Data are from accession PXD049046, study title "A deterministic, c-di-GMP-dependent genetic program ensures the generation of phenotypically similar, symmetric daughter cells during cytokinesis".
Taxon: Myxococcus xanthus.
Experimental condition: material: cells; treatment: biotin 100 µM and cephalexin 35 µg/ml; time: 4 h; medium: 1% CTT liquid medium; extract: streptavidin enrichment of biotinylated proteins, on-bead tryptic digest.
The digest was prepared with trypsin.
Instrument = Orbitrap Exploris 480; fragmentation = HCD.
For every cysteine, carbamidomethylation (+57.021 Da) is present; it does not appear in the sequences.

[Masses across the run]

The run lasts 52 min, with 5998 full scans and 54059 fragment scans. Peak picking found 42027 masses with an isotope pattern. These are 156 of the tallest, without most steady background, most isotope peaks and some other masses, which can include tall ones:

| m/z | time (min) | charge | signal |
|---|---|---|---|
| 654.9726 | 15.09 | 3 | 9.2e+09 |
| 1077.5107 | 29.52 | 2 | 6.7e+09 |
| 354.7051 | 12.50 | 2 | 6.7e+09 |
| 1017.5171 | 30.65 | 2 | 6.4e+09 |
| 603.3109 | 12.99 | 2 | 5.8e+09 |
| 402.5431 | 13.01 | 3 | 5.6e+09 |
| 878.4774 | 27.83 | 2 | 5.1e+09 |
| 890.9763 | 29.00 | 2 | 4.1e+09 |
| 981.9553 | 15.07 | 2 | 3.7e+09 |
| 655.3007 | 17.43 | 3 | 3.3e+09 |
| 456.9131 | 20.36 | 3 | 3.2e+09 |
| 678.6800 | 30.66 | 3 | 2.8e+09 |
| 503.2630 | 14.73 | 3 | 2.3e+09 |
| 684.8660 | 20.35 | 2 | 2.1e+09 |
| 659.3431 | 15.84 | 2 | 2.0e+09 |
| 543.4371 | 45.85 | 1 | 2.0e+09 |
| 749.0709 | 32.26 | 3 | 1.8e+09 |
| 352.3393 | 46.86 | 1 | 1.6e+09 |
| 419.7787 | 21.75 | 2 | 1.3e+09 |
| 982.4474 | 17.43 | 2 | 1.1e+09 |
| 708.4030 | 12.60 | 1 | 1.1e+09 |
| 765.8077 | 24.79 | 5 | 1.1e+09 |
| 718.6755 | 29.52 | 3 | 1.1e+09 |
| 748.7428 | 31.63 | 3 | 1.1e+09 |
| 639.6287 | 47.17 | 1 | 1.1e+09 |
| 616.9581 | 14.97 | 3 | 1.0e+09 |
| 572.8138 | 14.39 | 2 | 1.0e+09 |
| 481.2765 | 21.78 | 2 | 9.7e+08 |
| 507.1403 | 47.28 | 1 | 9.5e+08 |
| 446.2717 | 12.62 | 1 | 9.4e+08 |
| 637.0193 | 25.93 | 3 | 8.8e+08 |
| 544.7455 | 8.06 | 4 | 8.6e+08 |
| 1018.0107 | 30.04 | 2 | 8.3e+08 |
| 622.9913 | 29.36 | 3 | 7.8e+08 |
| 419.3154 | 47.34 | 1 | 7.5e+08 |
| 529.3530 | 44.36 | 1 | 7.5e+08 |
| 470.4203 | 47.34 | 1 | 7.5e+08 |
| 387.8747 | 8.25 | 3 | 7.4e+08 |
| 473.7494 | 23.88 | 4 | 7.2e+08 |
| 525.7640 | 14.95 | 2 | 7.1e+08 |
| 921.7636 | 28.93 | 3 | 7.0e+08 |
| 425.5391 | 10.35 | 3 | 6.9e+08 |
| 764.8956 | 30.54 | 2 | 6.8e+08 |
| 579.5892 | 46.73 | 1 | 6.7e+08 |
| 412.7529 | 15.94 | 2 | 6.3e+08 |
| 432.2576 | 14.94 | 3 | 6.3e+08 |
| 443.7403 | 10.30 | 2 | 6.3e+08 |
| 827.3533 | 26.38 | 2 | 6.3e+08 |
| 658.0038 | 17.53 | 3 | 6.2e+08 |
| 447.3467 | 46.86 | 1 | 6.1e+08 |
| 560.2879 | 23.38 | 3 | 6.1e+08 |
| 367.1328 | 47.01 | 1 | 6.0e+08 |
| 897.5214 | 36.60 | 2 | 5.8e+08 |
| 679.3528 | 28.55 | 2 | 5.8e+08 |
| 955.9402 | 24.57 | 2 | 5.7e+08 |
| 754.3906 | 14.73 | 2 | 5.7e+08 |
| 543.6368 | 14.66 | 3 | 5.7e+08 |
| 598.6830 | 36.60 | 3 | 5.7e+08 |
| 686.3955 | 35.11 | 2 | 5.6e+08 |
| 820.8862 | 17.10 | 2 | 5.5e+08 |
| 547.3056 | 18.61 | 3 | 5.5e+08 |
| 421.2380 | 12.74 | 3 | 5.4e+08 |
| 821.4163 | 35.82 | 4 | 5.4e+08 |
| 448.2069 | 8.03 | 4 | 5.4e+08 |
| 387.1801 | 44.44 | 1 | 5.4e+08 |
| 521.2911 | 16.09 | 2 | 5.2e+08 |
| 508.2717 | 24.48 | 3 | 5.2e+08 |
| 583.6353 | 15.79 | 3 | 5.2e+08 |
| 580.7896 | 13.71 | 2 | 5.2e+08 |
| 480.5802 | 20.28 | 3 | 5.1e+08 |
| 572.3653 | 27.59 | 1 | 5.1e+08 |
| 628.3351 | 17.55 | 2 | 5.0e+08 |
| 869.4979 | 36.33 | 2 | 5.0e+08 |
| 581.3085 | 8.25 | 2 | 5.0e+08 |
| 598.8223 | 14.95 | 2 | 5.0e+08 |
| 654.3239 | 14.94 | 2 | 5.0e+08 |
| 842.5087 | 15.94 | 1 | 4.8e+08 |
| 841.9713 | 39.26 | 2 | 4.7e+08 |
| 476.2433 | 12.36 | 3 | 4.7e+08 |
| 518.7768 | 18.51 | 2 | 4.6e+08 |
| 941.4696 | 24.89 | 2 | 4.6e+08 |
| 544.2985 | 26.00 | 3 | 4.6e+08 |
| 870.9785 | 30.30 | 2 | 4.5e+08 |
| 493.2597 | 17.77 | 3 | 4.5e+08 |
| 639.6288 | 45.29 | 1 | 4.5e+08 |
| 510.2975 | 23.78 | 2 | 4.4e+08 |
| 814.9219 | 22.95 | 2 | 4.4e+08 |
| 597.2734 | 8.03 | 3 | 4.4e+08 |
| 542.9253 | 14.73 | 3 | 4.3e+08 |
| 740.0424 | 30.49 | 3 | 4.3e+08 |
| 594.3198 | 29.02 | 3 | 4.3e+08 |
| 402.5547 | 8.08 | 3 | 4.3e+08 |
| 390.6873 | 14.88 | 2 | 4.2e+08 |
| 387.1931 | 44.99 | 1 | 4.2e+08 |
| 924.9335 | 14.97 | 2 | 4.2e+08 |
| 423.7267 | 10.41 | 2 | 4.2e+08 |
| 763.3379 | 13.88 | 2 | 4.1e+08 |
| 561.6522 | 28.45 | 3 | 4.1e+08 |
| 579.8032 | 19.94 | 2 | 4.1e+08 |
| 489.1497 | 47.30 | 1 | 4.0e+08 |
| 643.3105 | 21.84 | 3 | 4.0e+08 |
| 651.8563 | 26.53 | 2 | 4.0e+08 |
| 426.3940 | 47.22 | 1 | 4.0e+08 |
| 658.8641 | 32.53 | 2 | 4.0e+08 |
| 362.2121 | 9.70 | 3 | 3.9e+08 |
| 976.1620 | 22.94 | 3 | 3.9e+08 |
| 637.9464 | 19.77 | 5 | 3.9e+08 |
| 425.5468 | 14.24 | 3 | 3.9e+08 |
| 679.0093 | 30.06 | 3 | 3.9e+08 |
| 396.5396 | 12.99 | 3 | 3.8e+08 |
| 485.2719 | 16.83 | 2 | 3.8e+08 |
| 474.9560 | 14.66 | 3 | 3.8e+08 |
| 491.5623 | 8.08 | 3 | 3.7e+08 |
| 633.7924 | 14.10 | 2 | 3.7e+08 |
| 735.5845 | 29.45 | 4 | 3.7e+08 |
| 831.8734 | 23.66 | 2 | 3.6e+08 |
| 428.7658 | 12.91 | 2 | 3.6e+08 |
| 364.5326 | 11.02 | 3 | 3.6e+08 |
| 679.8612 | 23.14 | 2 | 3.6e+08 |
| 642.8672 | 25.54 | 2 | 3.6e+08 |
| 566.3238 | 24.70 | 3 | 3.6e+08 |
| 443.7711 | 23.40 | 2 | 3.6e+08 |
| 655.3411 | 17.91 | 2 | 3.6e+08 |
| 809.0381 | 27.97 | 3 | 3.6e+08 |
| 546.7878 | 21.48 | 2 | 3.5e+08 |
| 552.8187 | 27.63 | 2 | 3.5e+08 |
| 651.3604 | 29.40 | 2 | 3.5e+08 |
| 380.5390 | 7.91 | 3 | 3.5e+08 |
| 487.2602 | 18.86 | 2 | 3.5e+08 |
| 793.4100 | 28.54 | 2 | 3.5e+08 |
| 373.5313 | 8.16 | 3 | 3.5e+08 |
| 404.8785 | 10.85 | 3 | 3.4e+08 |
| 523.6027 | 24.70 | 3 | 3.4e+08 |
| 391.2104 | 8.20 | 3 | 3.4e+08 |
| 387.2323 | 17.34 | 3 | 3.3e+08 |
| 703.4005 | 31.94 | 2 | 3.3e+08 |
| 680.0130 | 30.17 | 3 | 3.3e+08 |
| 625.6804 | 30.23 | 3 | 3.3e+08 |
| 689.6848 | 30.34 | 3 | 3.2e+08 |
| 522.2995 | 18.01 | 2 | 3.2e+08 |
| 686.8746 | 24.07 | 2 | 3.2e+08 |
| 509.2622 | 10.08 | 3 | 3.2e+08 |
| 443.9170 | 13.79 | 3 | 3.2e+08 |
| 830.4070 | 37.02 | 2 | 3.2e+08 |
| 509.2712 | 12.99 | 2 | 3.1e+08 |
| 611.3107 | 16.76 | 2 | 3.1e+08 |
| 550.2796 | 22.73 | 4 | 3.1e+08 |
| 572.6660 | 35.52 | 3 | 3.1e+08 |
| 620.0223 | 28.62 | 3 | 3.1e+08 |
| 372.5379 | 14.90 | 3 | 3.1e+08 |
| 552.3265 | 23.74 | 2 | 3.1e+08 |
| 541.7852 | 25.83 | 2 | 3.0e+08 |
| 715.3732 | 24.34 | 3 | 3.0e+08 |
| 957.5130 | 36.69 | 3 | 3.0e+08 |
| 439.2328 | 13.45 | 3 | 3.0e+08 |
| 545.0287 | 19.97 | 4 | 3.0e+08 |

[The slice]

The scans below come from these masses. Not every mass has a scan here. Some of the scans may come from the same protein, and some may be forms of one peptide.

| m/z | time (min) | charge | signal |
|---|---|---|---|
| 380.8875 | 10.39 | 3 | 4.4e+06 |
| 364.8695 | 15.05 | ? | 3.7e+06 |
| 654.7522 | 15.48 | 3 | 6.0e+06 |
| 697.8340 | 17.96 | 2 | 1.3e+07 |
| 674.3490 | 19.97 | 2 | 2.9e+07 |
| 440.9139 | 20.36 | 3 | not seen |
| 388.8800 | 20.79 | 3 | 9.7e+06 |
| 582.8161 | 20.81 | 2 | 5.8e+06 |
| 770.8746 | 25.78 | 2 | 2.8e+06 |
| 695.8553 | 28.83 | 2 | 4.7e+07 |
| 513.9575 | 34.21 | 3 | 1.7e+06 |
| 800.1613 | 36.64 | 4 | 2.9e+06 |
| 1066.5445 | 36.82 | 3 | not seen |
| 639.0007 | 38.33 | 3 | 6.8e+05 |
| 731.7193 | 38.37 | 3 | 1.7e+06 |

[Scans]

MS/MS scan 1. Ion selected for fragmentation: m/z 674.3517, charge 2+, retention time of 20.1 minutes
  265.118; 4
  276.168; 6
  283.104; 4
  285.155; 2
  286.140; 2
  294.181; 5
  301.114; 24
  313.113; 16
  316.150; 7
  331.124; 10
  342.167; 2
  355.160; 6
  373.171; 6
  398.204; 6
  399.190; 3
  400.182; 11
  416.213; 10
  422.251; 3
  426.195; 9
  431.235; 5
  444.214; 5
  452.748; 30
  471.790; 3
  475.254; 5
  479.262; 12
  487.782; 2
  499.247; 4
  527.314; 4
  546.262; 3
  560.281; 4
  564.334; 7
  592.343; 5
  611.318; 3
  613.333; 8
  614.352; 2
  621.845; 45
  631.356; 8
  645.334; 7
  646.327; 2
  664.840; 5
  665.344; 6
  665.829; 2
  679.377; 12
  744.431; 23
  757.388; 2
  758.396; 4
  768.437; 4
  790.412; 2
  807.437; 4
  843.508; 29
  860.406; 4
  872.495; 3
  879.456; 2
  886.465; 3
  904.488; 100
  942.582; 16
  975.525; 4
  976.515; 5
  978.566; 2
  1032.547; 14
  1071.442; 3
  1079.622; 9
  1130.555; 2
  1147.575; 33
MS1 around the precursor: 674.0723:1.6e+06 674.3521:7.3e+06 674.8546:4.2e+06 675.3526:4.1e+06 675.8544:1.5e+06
Best candidate: SIDGAPQSLGQFK
Probability correct: 99%
Source protein: Glutathione peroxidase (BHS09_35605, A0A4Y6CJ82)
What each peak is:
  276.168 y2-H2O
  286.140 int IDG
  294.181 y2
  316.150 b3
  355.160 b4-H2O
  373.171 b4
  416.213 a5
  426.195 b5-H2O
  444.214 b5
  452.748 y8^2+
  479.262 y4
  592.343 y5
  611.318 int PQSLGQ
  665.344 prec-H2O^2+
  665.829 prec-NH3^2+
  679.377 y6
  790.412 y7-NH3
  807.437 y7
  904.488 y8
  975.525 y9
  1032.547 y10
  1130.555 y11-NH3
  1147.575 y11

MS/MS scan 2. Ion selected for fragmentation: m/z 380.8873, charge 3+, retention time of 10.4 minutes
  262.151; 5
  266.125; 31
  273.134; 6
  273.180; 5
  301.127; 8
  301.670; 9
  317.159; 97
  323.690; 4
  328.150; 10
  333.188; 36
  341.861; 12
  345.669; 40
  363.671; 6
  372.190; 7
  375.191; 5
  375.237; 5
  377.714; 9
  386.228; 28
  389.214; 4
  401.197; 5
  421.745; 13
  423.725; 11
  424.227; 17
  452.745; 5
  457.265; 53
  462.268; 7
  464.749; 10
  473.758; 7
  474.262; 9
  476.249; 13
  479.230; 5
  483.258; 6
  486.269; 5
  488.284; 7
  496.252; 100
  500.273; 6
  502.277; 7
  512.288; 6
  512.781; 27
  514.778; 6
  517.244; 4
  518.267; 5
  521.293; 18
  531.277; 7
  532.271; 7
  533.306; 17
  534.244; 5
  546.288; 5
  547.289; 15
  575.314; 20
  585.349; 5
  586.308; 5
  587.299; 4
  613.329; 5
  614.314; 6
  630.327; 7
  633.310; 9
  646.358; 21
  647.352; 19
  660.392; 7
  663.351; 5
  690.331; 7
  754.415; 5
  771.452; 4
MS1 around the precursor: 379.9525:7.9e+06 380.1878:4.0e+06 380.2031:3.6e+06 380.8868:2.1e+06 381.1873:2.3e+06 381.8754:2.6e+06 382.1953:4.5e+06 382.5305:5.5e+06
Best candidate: VQAAPETLRR
Probability correct: 99%
Source protein: Riboflavin synthase (ribE, Q1D348)
What each peak is:
  273.180 y4^2+
  377.714 y6-NH3^2+
  386.228 y6^2+
  421.745 y7^2+
  457.265 y8^2+
  512.288 y9-H2O^2+
  512.781 y9-NH3^2+
  521.293 y9^2+
  754.415 y6-NH3
  771.452 y6

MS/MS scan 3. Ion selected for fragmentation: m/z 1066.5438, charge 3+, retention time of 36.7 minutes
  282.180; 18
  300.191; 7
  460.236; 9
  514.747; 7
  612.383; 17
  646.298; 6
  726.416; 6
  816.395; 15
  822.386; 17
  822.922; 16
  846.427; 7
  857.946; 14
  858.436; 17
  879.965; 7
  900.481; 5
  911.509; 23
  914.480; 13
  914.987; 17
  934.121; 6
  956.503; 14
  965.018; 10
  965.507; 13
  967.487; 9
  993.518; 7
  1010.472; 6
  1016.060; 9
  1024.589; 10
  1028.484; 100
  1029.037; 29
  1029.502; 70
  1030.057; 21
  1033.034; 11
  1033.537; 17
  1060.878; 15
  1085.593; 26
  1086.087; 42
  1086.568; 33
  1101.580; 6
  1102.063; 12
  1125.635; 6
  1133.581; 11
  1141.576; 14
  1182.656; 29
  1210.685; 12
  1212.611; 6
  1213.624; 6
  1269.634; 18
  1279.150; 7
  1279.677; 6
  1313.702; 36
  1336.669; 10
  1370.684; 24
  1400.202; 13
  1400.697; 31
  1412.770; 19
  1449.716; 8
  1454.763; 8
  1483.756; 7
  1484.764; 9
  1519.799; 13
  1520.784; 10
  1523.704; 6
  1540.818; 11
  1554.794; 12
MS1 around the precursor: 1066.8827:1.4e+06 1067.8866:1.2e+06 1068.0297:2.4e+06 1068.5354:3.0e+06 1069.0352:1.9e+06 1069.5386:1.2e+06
Best candidate: ISVVGADK[Biotin]HPLYHALTGAIPDAVGEGPMR
Probability correct: 80%
Source protein: Glutathione peroxidase (BHS09_35605, A0A4Y6CJ82), if the peptide is right
What each peak is:
  282.180 b3-H2O
  300.191 b3
  460.236 y4
  514.747 y10^2+
  646.298 y6
  816.395 y8
  846.427 y17^2+
  857.946 b14^2+
  914.480 b15^2+
  914.987 b15^2+ M+1
  956.503 b16-NH3^2+
  965.018 b16^2+
  993.518 b17^2+
  1010.472 y10-H2O
  1028.484 y10
  1029.037 b18^2+
  1033.034 y20^2+
  1033.537 y20^2+ M+1
  1060.878 prec-NH3^3+
  1085.593 b19^2+
  1086.087 b19^2+ M+1
  1101.580 y21^2+
  1133.581 b9
  1141.576 y11
  1212.611 y12
  1213.624 b10-NH3
  1269.634 y13
  1370.684 y14
  1400.202 y25^2+
  1400.697 y25^2+ M+1
  1449.716 y26^2+
  1483.756 y15
  1484.764 y15 M+1
  1554.794 y16

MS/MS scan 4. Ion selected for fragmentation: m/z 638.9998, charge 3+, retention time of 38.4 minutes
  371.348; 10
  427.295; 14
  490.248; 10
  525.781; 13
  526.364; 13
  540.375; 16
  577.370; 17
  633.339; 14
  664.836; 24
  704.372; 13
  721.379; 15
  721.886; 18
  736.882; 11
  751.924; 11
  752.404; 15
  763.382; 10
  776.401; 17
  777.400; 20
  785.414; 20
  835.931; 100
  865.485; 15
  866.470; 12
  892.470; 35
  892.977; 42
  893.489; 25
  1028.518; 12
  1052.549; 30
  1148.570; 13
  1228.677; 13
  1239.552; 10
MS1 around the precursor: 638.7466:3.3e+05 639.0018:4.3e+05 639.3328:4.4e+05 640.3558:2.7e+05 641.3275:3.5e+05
Best candidate: MLTQLTVDADEVALFVK and a sodium ion in place of a proton (+21.982 Da), position not fixed by the fragments
Probability correct: 40%
Source protein: SPFH domain-containing protein (HNV28_27970, A0A4Y6CEV3), if the peptide is right
What each peak is:
  577.370 y5
  664.836 y12^2+
  721.379 y13^2+
  721.886 y13^2+ M+1
  776.401 y14-H2O^2+
  785.414 y14^2+
  835.931 y15^2+
  892.470 y16^2+
  892.977 y16^2+ M+1
  1239.552 b11

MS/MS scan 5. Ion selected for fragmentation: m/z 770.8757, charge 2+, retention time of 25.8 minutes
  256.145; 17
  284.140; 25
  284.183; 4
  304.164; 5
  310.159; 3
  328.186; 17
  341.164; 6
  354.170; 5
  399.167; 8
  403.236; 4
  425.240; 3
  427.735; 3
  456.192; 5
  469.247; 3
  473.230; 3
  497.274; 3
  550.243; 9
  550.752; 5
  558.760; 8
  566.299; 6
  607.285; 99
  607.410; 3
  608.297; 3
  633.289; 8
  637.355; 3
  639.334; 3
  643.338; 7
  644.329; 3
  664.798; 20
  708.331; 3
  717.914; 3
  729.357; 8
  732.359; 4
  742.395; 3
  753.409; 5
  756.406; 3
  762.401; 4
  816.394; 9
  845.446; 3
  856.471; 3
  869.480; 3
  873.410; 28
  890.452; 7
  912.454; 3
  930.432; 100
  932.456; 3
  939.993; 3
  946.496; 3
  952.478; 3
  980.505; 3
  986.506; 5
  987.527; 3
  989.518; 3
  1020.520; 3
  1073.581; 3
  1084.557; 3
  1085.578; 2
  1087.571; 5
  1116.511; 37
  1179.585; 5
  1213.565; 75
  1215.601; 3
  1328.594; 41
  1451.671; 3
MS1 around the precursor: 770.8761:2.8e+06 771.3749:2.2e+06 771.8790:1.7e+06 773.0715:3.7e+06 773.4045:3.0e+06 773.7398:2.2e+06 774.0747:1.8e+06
Best candidate: VIDPWGGSYYVER
Probability correct: 99%
Source protein: methylmalonyl-CoA mutase (BHS09_10740, A0AAE6FY10)
What each peak is:
  256.145 int PW-CO
  284.140 int PW
  304.164 y2
  328.186 b3
  341.164 int PWG
  399.167 int DPW
  425.240 b4
  550.243 y9-NH3^2+
  558.760 y9^2+
  566.299 y4
  607.285 y10^2+
  664.798 y11^2+
  729.357 y5
  816.394 y6
  873.410 y7
  930.432 y8
  1116.511 y9
  1213.565 y10
  1328.594 y11

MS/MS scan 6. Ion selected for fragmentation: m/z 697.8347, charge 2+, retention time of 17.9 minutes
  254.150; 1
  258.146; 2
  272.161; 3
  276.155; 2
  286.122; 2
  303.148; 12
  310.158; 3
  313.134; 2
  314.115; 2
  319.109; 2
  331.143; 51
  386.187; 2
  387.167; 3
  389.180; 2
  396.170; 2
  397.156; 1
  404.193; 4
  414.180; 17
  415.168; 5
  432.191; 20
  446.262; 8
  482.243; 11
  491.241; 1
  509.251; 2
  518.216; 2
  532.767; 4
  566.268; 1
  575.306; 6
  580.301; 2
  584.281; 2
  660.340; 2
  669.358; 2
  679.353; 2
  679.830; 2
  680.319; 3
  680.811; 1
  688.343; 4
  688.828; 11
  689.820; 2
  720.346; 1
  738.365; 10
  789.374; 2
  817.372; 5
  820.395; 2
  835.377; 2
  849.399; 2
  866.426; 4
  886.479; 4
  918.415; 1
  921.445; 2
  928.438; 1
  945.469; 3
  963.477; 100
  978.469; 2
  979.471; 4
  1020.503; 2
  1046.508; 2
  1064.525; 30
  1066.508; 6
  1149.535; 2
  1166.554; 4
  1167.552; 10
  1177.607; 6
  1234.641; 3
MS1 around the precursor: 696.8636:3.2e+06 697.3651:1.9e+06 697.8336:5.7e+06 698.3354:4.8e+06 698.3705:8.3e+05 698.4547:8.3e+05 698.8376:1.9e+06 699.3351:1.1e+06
Best candidate: CGLTPQYEGLEK
Probability correct: 99%
Source protein: Glutathione peroxidase (BHS09_35605, A0A4Y6CJ82)
What each peak is:
  254.150 int GLT-H2O
  258.146 y2-H2O
  272.161 int GLT
  276.155 y2
  303.148 a3
  313.134 b3-H2O
  331.143 b3
  389.180 int PQY
  404.193 a4
  414.180 b4-H2O
  432.191 b4
  446.262 y4
  482.243 y8^2+
  532.767 y9^2+
  575.306 y5
  580.301 y10-H2O^2+
  688.828 prec-H2O^2+
  738.365 y6
  849.399 y7-NH3
  866.426 y7
  945.469 y8-H2O
  963.477 y8
  1046.508 y9-H2O
  1064.525 y9
  1177.607 y10
  1234.641 y11

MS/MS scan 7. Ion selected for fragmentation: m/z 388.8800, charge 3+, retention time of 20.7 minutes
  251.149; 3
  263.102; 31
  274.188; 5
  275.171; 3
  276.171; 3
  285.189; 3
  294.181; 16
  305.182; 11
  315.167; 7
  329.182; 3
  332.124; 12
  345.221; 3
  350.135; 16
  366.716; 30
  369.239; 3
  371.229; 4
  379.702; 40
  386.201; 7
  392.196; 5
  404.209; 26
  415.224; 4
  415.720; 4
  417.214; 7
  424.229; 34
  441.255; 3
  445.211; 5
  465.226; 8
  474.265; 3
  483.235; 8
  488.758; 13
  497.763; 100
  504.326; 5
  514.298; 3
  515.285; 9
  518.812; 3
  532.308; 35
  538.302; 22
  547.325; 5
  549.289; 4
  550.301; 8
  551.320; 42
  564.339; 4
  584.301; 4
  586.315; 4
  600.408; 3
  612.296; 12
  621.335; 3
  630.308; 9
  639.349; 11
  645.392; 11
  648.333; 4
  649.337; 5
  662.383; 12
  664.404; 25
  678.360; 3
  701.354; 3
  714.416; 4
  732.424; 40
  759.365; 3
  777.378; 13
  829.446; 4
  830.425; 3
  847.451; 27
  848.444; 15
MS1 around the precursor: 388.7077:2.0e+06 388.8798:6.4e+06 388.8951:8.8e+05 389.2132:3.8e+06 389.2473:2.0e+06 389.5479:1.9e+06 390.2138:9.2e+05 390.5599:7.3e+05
Best candidate: GIFDSIKGEAK
Probability correct: 99%
Source protein: SPFH domain-containing protein (HNV28_27970, A0A4Y6CEV3)
What each peak is:
  263.102 int FD
  315.167 int KGE
  329.182 y3-H2O
  332.124 int FDS-H2O
  350.135 int FDS
  366.716 y7^2+
  386.201 y4-H2O
  415.224 y8-H2O^2+
  415.720 y8-NH3^2+
  424.229 y8^2+
  488.758 y9-H2O^2+
  497.763 y9^2+
  514.298 y5-H2O
  515.285 y5-NH3
  532.308 y5
  645.392 y6
  714.416 y7-H2O
  732.424 y7
  829.446 y8-H2O
  830.425 y8-NH3
  847.451 y8

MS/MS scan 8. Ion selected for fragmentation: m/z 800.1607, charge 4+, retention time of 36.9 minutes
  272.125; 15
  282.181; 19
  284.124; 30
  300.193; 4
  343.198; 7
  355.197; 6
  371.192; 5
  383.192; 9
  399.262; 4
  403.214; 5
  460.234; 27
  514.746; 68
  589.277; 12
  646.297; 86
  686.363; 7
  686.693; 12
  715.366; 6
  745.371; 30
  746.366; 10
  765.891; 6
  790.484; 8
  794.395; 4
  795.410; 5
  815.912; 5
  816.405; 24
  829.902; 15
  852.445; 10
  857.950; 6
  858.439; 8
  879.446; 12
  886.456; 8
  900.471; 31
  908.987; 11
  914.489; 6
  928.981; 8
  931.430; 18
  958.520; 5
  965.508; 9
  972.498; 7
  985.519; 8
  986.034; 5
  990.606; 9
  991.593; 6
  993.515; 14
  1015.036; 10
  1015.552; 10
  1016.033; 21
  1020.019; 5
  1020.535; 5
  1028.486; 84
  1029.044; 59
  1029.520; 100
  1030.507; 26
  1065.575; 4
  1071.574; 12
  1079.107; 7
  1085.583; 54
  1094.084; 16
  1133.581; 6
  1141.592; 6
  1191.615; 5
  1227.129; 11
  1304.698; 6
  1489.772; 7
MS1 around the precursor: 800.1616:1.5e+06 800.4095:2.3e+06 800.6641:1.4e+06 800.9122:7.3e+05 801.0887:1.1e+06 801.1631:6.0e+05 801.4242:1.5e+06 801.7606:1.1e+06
Best candidate: ISVVGADK[Biotin]HPLYHALTGAIPDAVGEGPMR
Probability correct: 85%
Source protein: Glutathione peroxidase (BHS09_35605, A0A4Y6CJ82)
What each peak is:
  282.181 b3-H2O
  284.124 int PDA
  300.193 b3
  343.198 int SVVG
  383.192 int PDAV
  399.262 b4
  403.214 y3
  460.234 y4
  514.746 y10^2+
  589.277 y5
  646.297 y6
  686.363 b18^3+
  686.693 b18^3+ M+1
  745.371 y7
  816.405 y8
  857.950 b14^2+
  914.489 b15^2+
  931.430 y9
  993.515 b17^2+
  1020.019 b18-H2O^2+
  1020.535 b18-NH3^2+
  1028.486 y10
  1029.044 b18^2+
  1085.583 b19^2+
  1133.581 b9
  1191.615 b21^2+
  1227.129 b22^2+
  1489.772 b12-NH3

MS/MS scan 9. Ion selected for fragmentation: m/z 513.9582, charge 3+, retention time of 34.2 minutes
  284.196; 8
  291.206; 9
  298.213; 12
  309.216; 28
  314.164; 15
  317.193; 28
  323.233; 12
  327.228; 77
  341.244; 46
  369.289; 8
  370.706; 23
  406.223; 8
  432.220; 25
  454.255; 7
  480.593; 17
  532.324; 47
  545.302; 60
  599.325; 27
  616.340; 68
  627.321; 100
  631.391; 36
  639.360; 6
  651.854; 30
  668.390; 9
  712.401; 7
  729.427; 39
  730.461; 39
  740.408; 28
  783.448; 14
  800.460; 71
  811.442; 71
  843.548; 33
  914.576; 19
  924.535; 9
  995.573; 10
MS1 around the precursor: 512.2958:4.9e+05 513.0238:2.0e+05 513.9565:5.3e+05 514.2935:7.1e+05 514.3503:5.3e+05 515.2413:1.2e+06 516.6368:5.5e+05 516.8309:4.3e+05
Best candidate: RGEGNLLALAIDAAR
Probability correct: 99%
Source protein: methylmalonyl-CoA mutase (BHS09_10740, A0AAE6FY10)
What each peak is:
  314.164 b6^2+
  317.193 y3
  370.706 b7^2+
  406.223 b8^2+
  432.220 y4
  454.255 b9-NH3^2+
  545.302 y5
  599.325 y6-NH3
  616.340 y6
  627.321 b6
  712.401 y7-NH3
  729.427 y7
  740.408 b7
  783.448 y8-NH3
  800.460 y8
  811.442 b8
  924.535 b9
  995.573 b10
Likely co-fragmented peptide: IALVVPFIR (2+), giving b3 298.213, y4 532.324, y5 631.391, y6 730.461, y7 843.548, y8 914.576

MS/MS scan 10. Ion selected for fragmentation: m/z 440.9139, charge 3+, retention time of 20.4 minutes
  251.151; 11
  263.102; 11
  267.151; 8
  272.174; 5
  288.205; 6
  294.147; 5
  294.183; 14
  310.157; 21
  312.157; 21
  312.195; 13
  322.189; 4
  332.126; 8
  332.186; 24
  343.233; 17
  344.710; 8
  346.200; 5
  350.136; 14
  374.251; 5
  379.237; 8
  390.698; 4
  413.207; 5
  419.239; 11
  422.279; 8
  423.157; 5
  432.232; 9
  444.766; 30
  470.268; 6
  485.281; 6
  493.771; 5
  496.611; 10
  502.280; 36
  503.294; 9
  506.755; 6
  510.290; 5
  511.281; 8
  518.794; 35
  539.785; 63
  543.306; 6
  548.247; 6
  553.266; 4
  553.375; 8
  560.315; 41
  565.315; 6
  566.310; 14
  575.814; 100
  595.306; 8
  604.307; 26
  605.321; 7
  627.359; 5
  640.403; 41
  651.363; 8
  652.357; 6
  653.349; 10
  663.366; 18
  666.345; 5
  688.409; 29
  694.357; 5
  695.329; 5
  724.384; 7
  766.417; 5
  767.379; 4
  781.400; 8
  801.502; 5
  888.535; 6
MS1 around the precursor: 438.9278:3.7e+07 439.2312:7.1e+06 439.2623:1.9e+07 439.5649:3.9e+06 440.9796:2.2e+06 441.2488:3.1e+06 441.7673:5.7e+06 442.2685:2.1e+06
Relative to scan 7, the neutral mass is about 156.10 Da heavier. Shifted by that mass, divided by the ion's charge: that scan's y5 to 688.409 (y6 here), y6 to 801.502 (y7 here), y7 to 888.535 (y8 here), y7^2+ to 444.766 (y8^2+ here), y8^2+ to 502.280 (y9^2+ here).
Best candidate: GIFDSIKGEAKR
Probability correct: 99%
Source protein: SPFH domain-containing protein (HNV28_27970, A0A4Y6CEV3)
What each peak is:
  332.126 int FDS-H2O
  344.710 y6^2+
  350.136 int FDS
  374.251 y3
  444.766 y8^2+
  485.281 y4-H2O
  493.771 y9-NH3^2+
  502.280 y9^2+
  503.294 y4
  560.315 y5
  575.814 y10^2+
  688.409 y6
  801.502 y7
  888.535 y8

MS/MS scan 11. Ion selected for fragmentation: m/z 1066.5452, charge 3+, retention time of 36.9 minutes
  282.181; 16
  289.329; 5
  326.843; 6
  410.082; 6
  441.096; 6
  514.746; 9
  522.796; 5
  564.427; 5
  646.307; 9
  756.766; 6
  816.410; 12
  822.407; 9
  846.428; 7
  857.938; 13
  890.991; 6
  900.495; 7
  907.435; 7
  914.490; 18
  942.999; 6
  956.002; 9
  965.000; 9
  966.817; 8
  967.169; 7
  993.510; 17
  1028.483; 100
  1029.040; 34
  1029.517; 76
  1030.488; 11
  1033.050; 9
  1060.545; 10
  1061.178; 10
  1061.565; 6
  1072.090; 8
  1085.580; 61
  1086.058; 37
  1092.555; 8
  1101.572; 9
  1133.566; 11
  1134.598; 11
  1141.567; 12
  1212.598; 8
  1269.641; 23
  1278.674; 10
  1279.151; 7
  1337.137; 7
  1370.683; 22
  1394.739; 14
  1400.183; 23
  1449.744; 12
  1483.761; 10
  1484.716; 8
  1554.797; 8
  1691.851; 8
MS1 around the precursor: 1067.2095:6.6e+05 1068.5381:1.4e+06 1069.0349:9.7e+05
Same neutral mass as scan 8, in a different charge state and at about the same time. Recurring here: scan 8's b15^2+, b17^2+, b18^2+, b19^2+, y6, y8, y10 and y10^2+.
Best candidate: ISVVGADK[Biotin]HPLYHALTGAIPDAVGEGPMR
Probability correct: 85%
Source protein: Glutathione peroxidase (BHS09_35605, A0A4Y6CJ82)
What each peak is:
  282.181 b3-H2O
  514.746 y10^2+
  646.307 y6
  816.410 y8
  822.407 b13^2+
  846.428 y17^2+
  857.938 b14^2+
  914.490 b15^2+
  956.002 b16-H2O^2+
  965.000 b16^2+
  966.817 y26^3+
  993.510 b17^2+
  1028.483 y10
  1029.040 b18^2+
  1033.050 y20^2+
  1060.545 prec-H2O^3+
  1085.580 b19^2+
  1092.555 y21-H2O^2+
  1101.572 y21^2+
  1133.566 b9
  1141.567 y11
  1212.598 y12
  1269.641 y13
  1370.683 y14
  1400.183 y25^2+
  1449.744 y26^2+
  1483.761 y15
  1554.797 y16
  1691.851 y17

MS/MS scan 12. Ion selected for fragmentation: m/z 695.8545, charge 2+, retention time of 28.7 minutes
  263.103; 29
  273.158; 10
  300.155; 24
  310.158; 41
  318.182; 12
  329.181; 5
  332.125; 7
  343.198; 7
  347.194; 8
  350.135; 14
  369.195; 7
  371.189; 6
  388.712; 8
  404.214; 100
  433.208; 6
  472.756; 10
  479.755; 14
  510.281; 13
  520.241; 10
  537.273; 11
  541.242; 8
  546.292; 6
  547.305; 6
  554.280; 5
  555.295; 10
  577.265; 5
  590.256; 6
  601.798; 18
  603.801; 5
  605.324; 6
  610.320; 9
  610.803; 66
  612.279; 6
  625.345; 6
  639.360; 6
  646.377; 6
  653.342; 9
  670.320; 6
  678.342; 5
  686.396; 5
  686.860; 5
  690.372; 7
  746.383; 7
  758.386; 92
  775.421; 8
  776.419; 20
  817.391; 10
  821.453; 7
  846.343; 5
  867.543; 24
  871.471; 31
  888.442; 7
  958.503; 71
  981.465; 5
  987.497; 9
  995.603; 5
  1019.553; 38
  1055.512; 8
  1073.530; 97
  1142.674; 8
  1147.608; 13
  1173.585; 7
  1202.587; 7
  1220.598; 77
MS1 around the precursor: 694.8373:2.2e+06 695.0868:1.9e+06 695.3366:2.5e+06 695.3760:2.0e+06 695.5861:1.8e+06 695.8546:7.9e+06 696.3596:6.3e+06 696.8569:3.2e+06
Relative to scan 7, this peptide measures about 226.08 Da heavier. Moved by the same mass, divided by the ion's charge: that scan's y5 to 758.386, y6 to 871.471, y7 to 958.503, y7^2+ to 479.755, y8 to 1073.530.
Best candidate: GIFDSIK[Biotin]GEAK
Probability correct: 90%
Source protein: SPFH domain-containing protein (HNV28_27970, A0A4Y6CEV3)
What each peak is:
  263.103 int FD
  318.182 b3
  329.181 y3-H2O
  332.125 int FDS-H2O
  347.194 y3
  350.135 int FDS
  404.214 y4
  433.208 b4
  479.755 y7^2+
  520.241 b5
  537.273 y8^2+
  541.242 int K[Biotin]GE
  555.295 int SIK[Biotin]
  601.798 y9-H2O^2+
  610.803 y9^2+
  612.279 int K[Biotin]GEA
  670.320 int DSIK[Biotin]
  758.386 y5
  871.471 y6
  958.503 y7
  987.497 b7
  1055.512 y8-H2O
  1073.530 y8
  1202.587 y9-H2O
  1220.598 y9

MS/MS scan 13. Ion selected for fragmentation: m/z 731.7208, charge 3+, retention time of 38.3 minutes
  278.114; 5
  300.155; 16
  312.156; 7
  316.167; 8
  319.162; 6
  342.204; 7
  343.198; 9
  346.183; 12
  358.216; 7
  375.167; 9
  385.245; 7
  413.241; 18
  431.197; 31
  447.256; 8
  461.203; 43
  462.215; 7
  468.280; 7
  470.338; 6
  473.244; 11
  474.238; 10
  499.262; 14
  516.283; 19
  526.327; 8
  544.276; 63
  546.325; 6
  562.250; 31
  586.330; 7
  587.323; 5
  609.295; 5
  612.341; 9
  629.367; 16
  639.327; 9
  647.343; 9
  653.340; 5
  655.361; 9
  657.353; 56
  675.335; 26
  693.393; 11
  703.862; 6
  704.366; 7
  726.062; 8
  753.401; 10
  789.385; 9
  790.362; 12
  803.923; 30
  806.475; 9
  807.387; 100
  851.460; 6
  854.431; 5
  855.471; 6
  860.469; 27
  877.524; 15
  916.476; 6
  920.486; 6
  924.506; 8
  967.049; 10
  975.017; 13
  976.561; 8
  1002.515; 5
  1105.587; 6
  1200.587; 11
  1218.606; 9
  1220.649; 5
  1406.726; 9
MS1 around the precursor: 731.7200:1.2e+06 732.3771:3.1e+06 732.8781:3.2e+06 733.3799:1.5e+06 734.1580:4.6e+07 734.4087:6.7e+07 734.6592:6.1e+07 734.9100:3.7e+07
Best candidate: MLTQLTVDADEVALFVKDGK
Probability correct: 99%
Source protein: SPFH domain-containing protein (HNV28_27970, A0A4Y6CEV3)
What each peak is:
  300.155 int EVA
  319.162 y3
  343.198 int LTQ
  346.183 b3
  413.241 int EVAL
  447.256 y4
  474.238 b4
  546.325 y5
  587.323 b5
  693.393 y6
  703.862 y13^2+
  704.366 y13^2+ M+1
  753.401 y14^2+
  803.923 y15^2+
  806.475 y7
  851.460 y16-H2O^2+
  860.469 y16^2+
  877.524 y8
  924.506 y17^2+
  975.017 y18^2+
  1220.649 y11
  1406.726 y13

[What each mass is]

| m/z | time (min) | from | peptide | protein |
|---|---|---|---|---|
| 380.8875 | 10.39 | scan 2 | VQAAPETLRR | ribE |
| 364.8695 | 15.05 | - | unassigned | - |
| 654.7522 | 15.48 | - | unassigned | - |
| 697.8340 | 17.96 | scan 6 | CGLTPQYEGLEK | Glutathione peroxidase (A0A4Y6CJ82) |
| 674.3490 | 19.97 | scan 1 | SIDGAPQSLGQFK | Glutathione peroxidase (A0A4Y6CJ82) |
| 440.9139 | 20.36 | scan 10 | GIFDSIKGEAKR | SPFH domain-containing protein (A0A4Y6CEV3) |
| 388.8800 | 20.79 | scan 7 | GIFDSIKGEAK | SPFH domain-containing protein (A0A4Y6CEV3) |
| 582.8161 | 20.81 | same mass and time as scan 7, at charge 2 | GIFDSIKGEAK | SPFH domain-containing protein (A0A4Y6CEV3) |
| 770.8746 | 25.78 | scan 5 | VIDPWGGSYYVER | methylmalonyl-CoA mutase (A0AAE6FY10) |
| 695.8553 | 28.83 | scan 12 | GIFDSIK[Biotin]GEAK | SPFH domain-containing protein (A0A4Y6CEV3) |
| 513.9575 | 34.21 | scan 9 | RGEGNLLALAIDAAR | methylmalonyl-CoA mutase (A0AAE6FY10) |
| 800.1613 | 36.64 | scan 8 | ISVVGADK[Biotin]HPLYHALTGAIPDAVGEGPMR | Glutathione peroxidase (A0A4Y6CJ82) |
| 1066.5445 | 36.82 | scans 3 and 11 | ISVVGADK[Biotin]HPLYHALTGAIPDAVGEGPMR | Glutathione peroxidase (A0A4Y6CJ82) |
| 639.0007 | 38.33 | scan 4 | MLTQLTVDADEVALFVK with a sodium ion in place of a proton (+21.982 Da); the site is not settled (only a guess) | SPFH domain-containing protein (A0A4Y6CEV3), if the peptide is right |
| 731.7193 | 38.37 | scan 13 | MLTQLTVDADEVALFVKDGK | SPFH domain-containing protein (A0A4Y6CEV3) |

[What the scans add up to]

- Scans 1, 6, 8 and 11: 3 peptides of Glutathione peroxidase (BHS09_35605, A0A4Y6CJ82). These scans cover residues 12-24, 37-48 and 97-125 of its 183 residues. Scan 3 may belong here too.
- Scans 5 and 9: 2 peptides of methylmalonyl-CoA mutase (BHS09_10740, A0AAE6FY10). These scans cover residues 403-415 and 525-539 of its 730 residues.
- Scans 7, 10, 12 and 13: 3 peptides of SPFH domain-containing protein (HNV28_27970, A0A4Y6CEV3). These scans cover residues 2-13 and 37-56 of its 349 residues. Scan 4 may belong here too.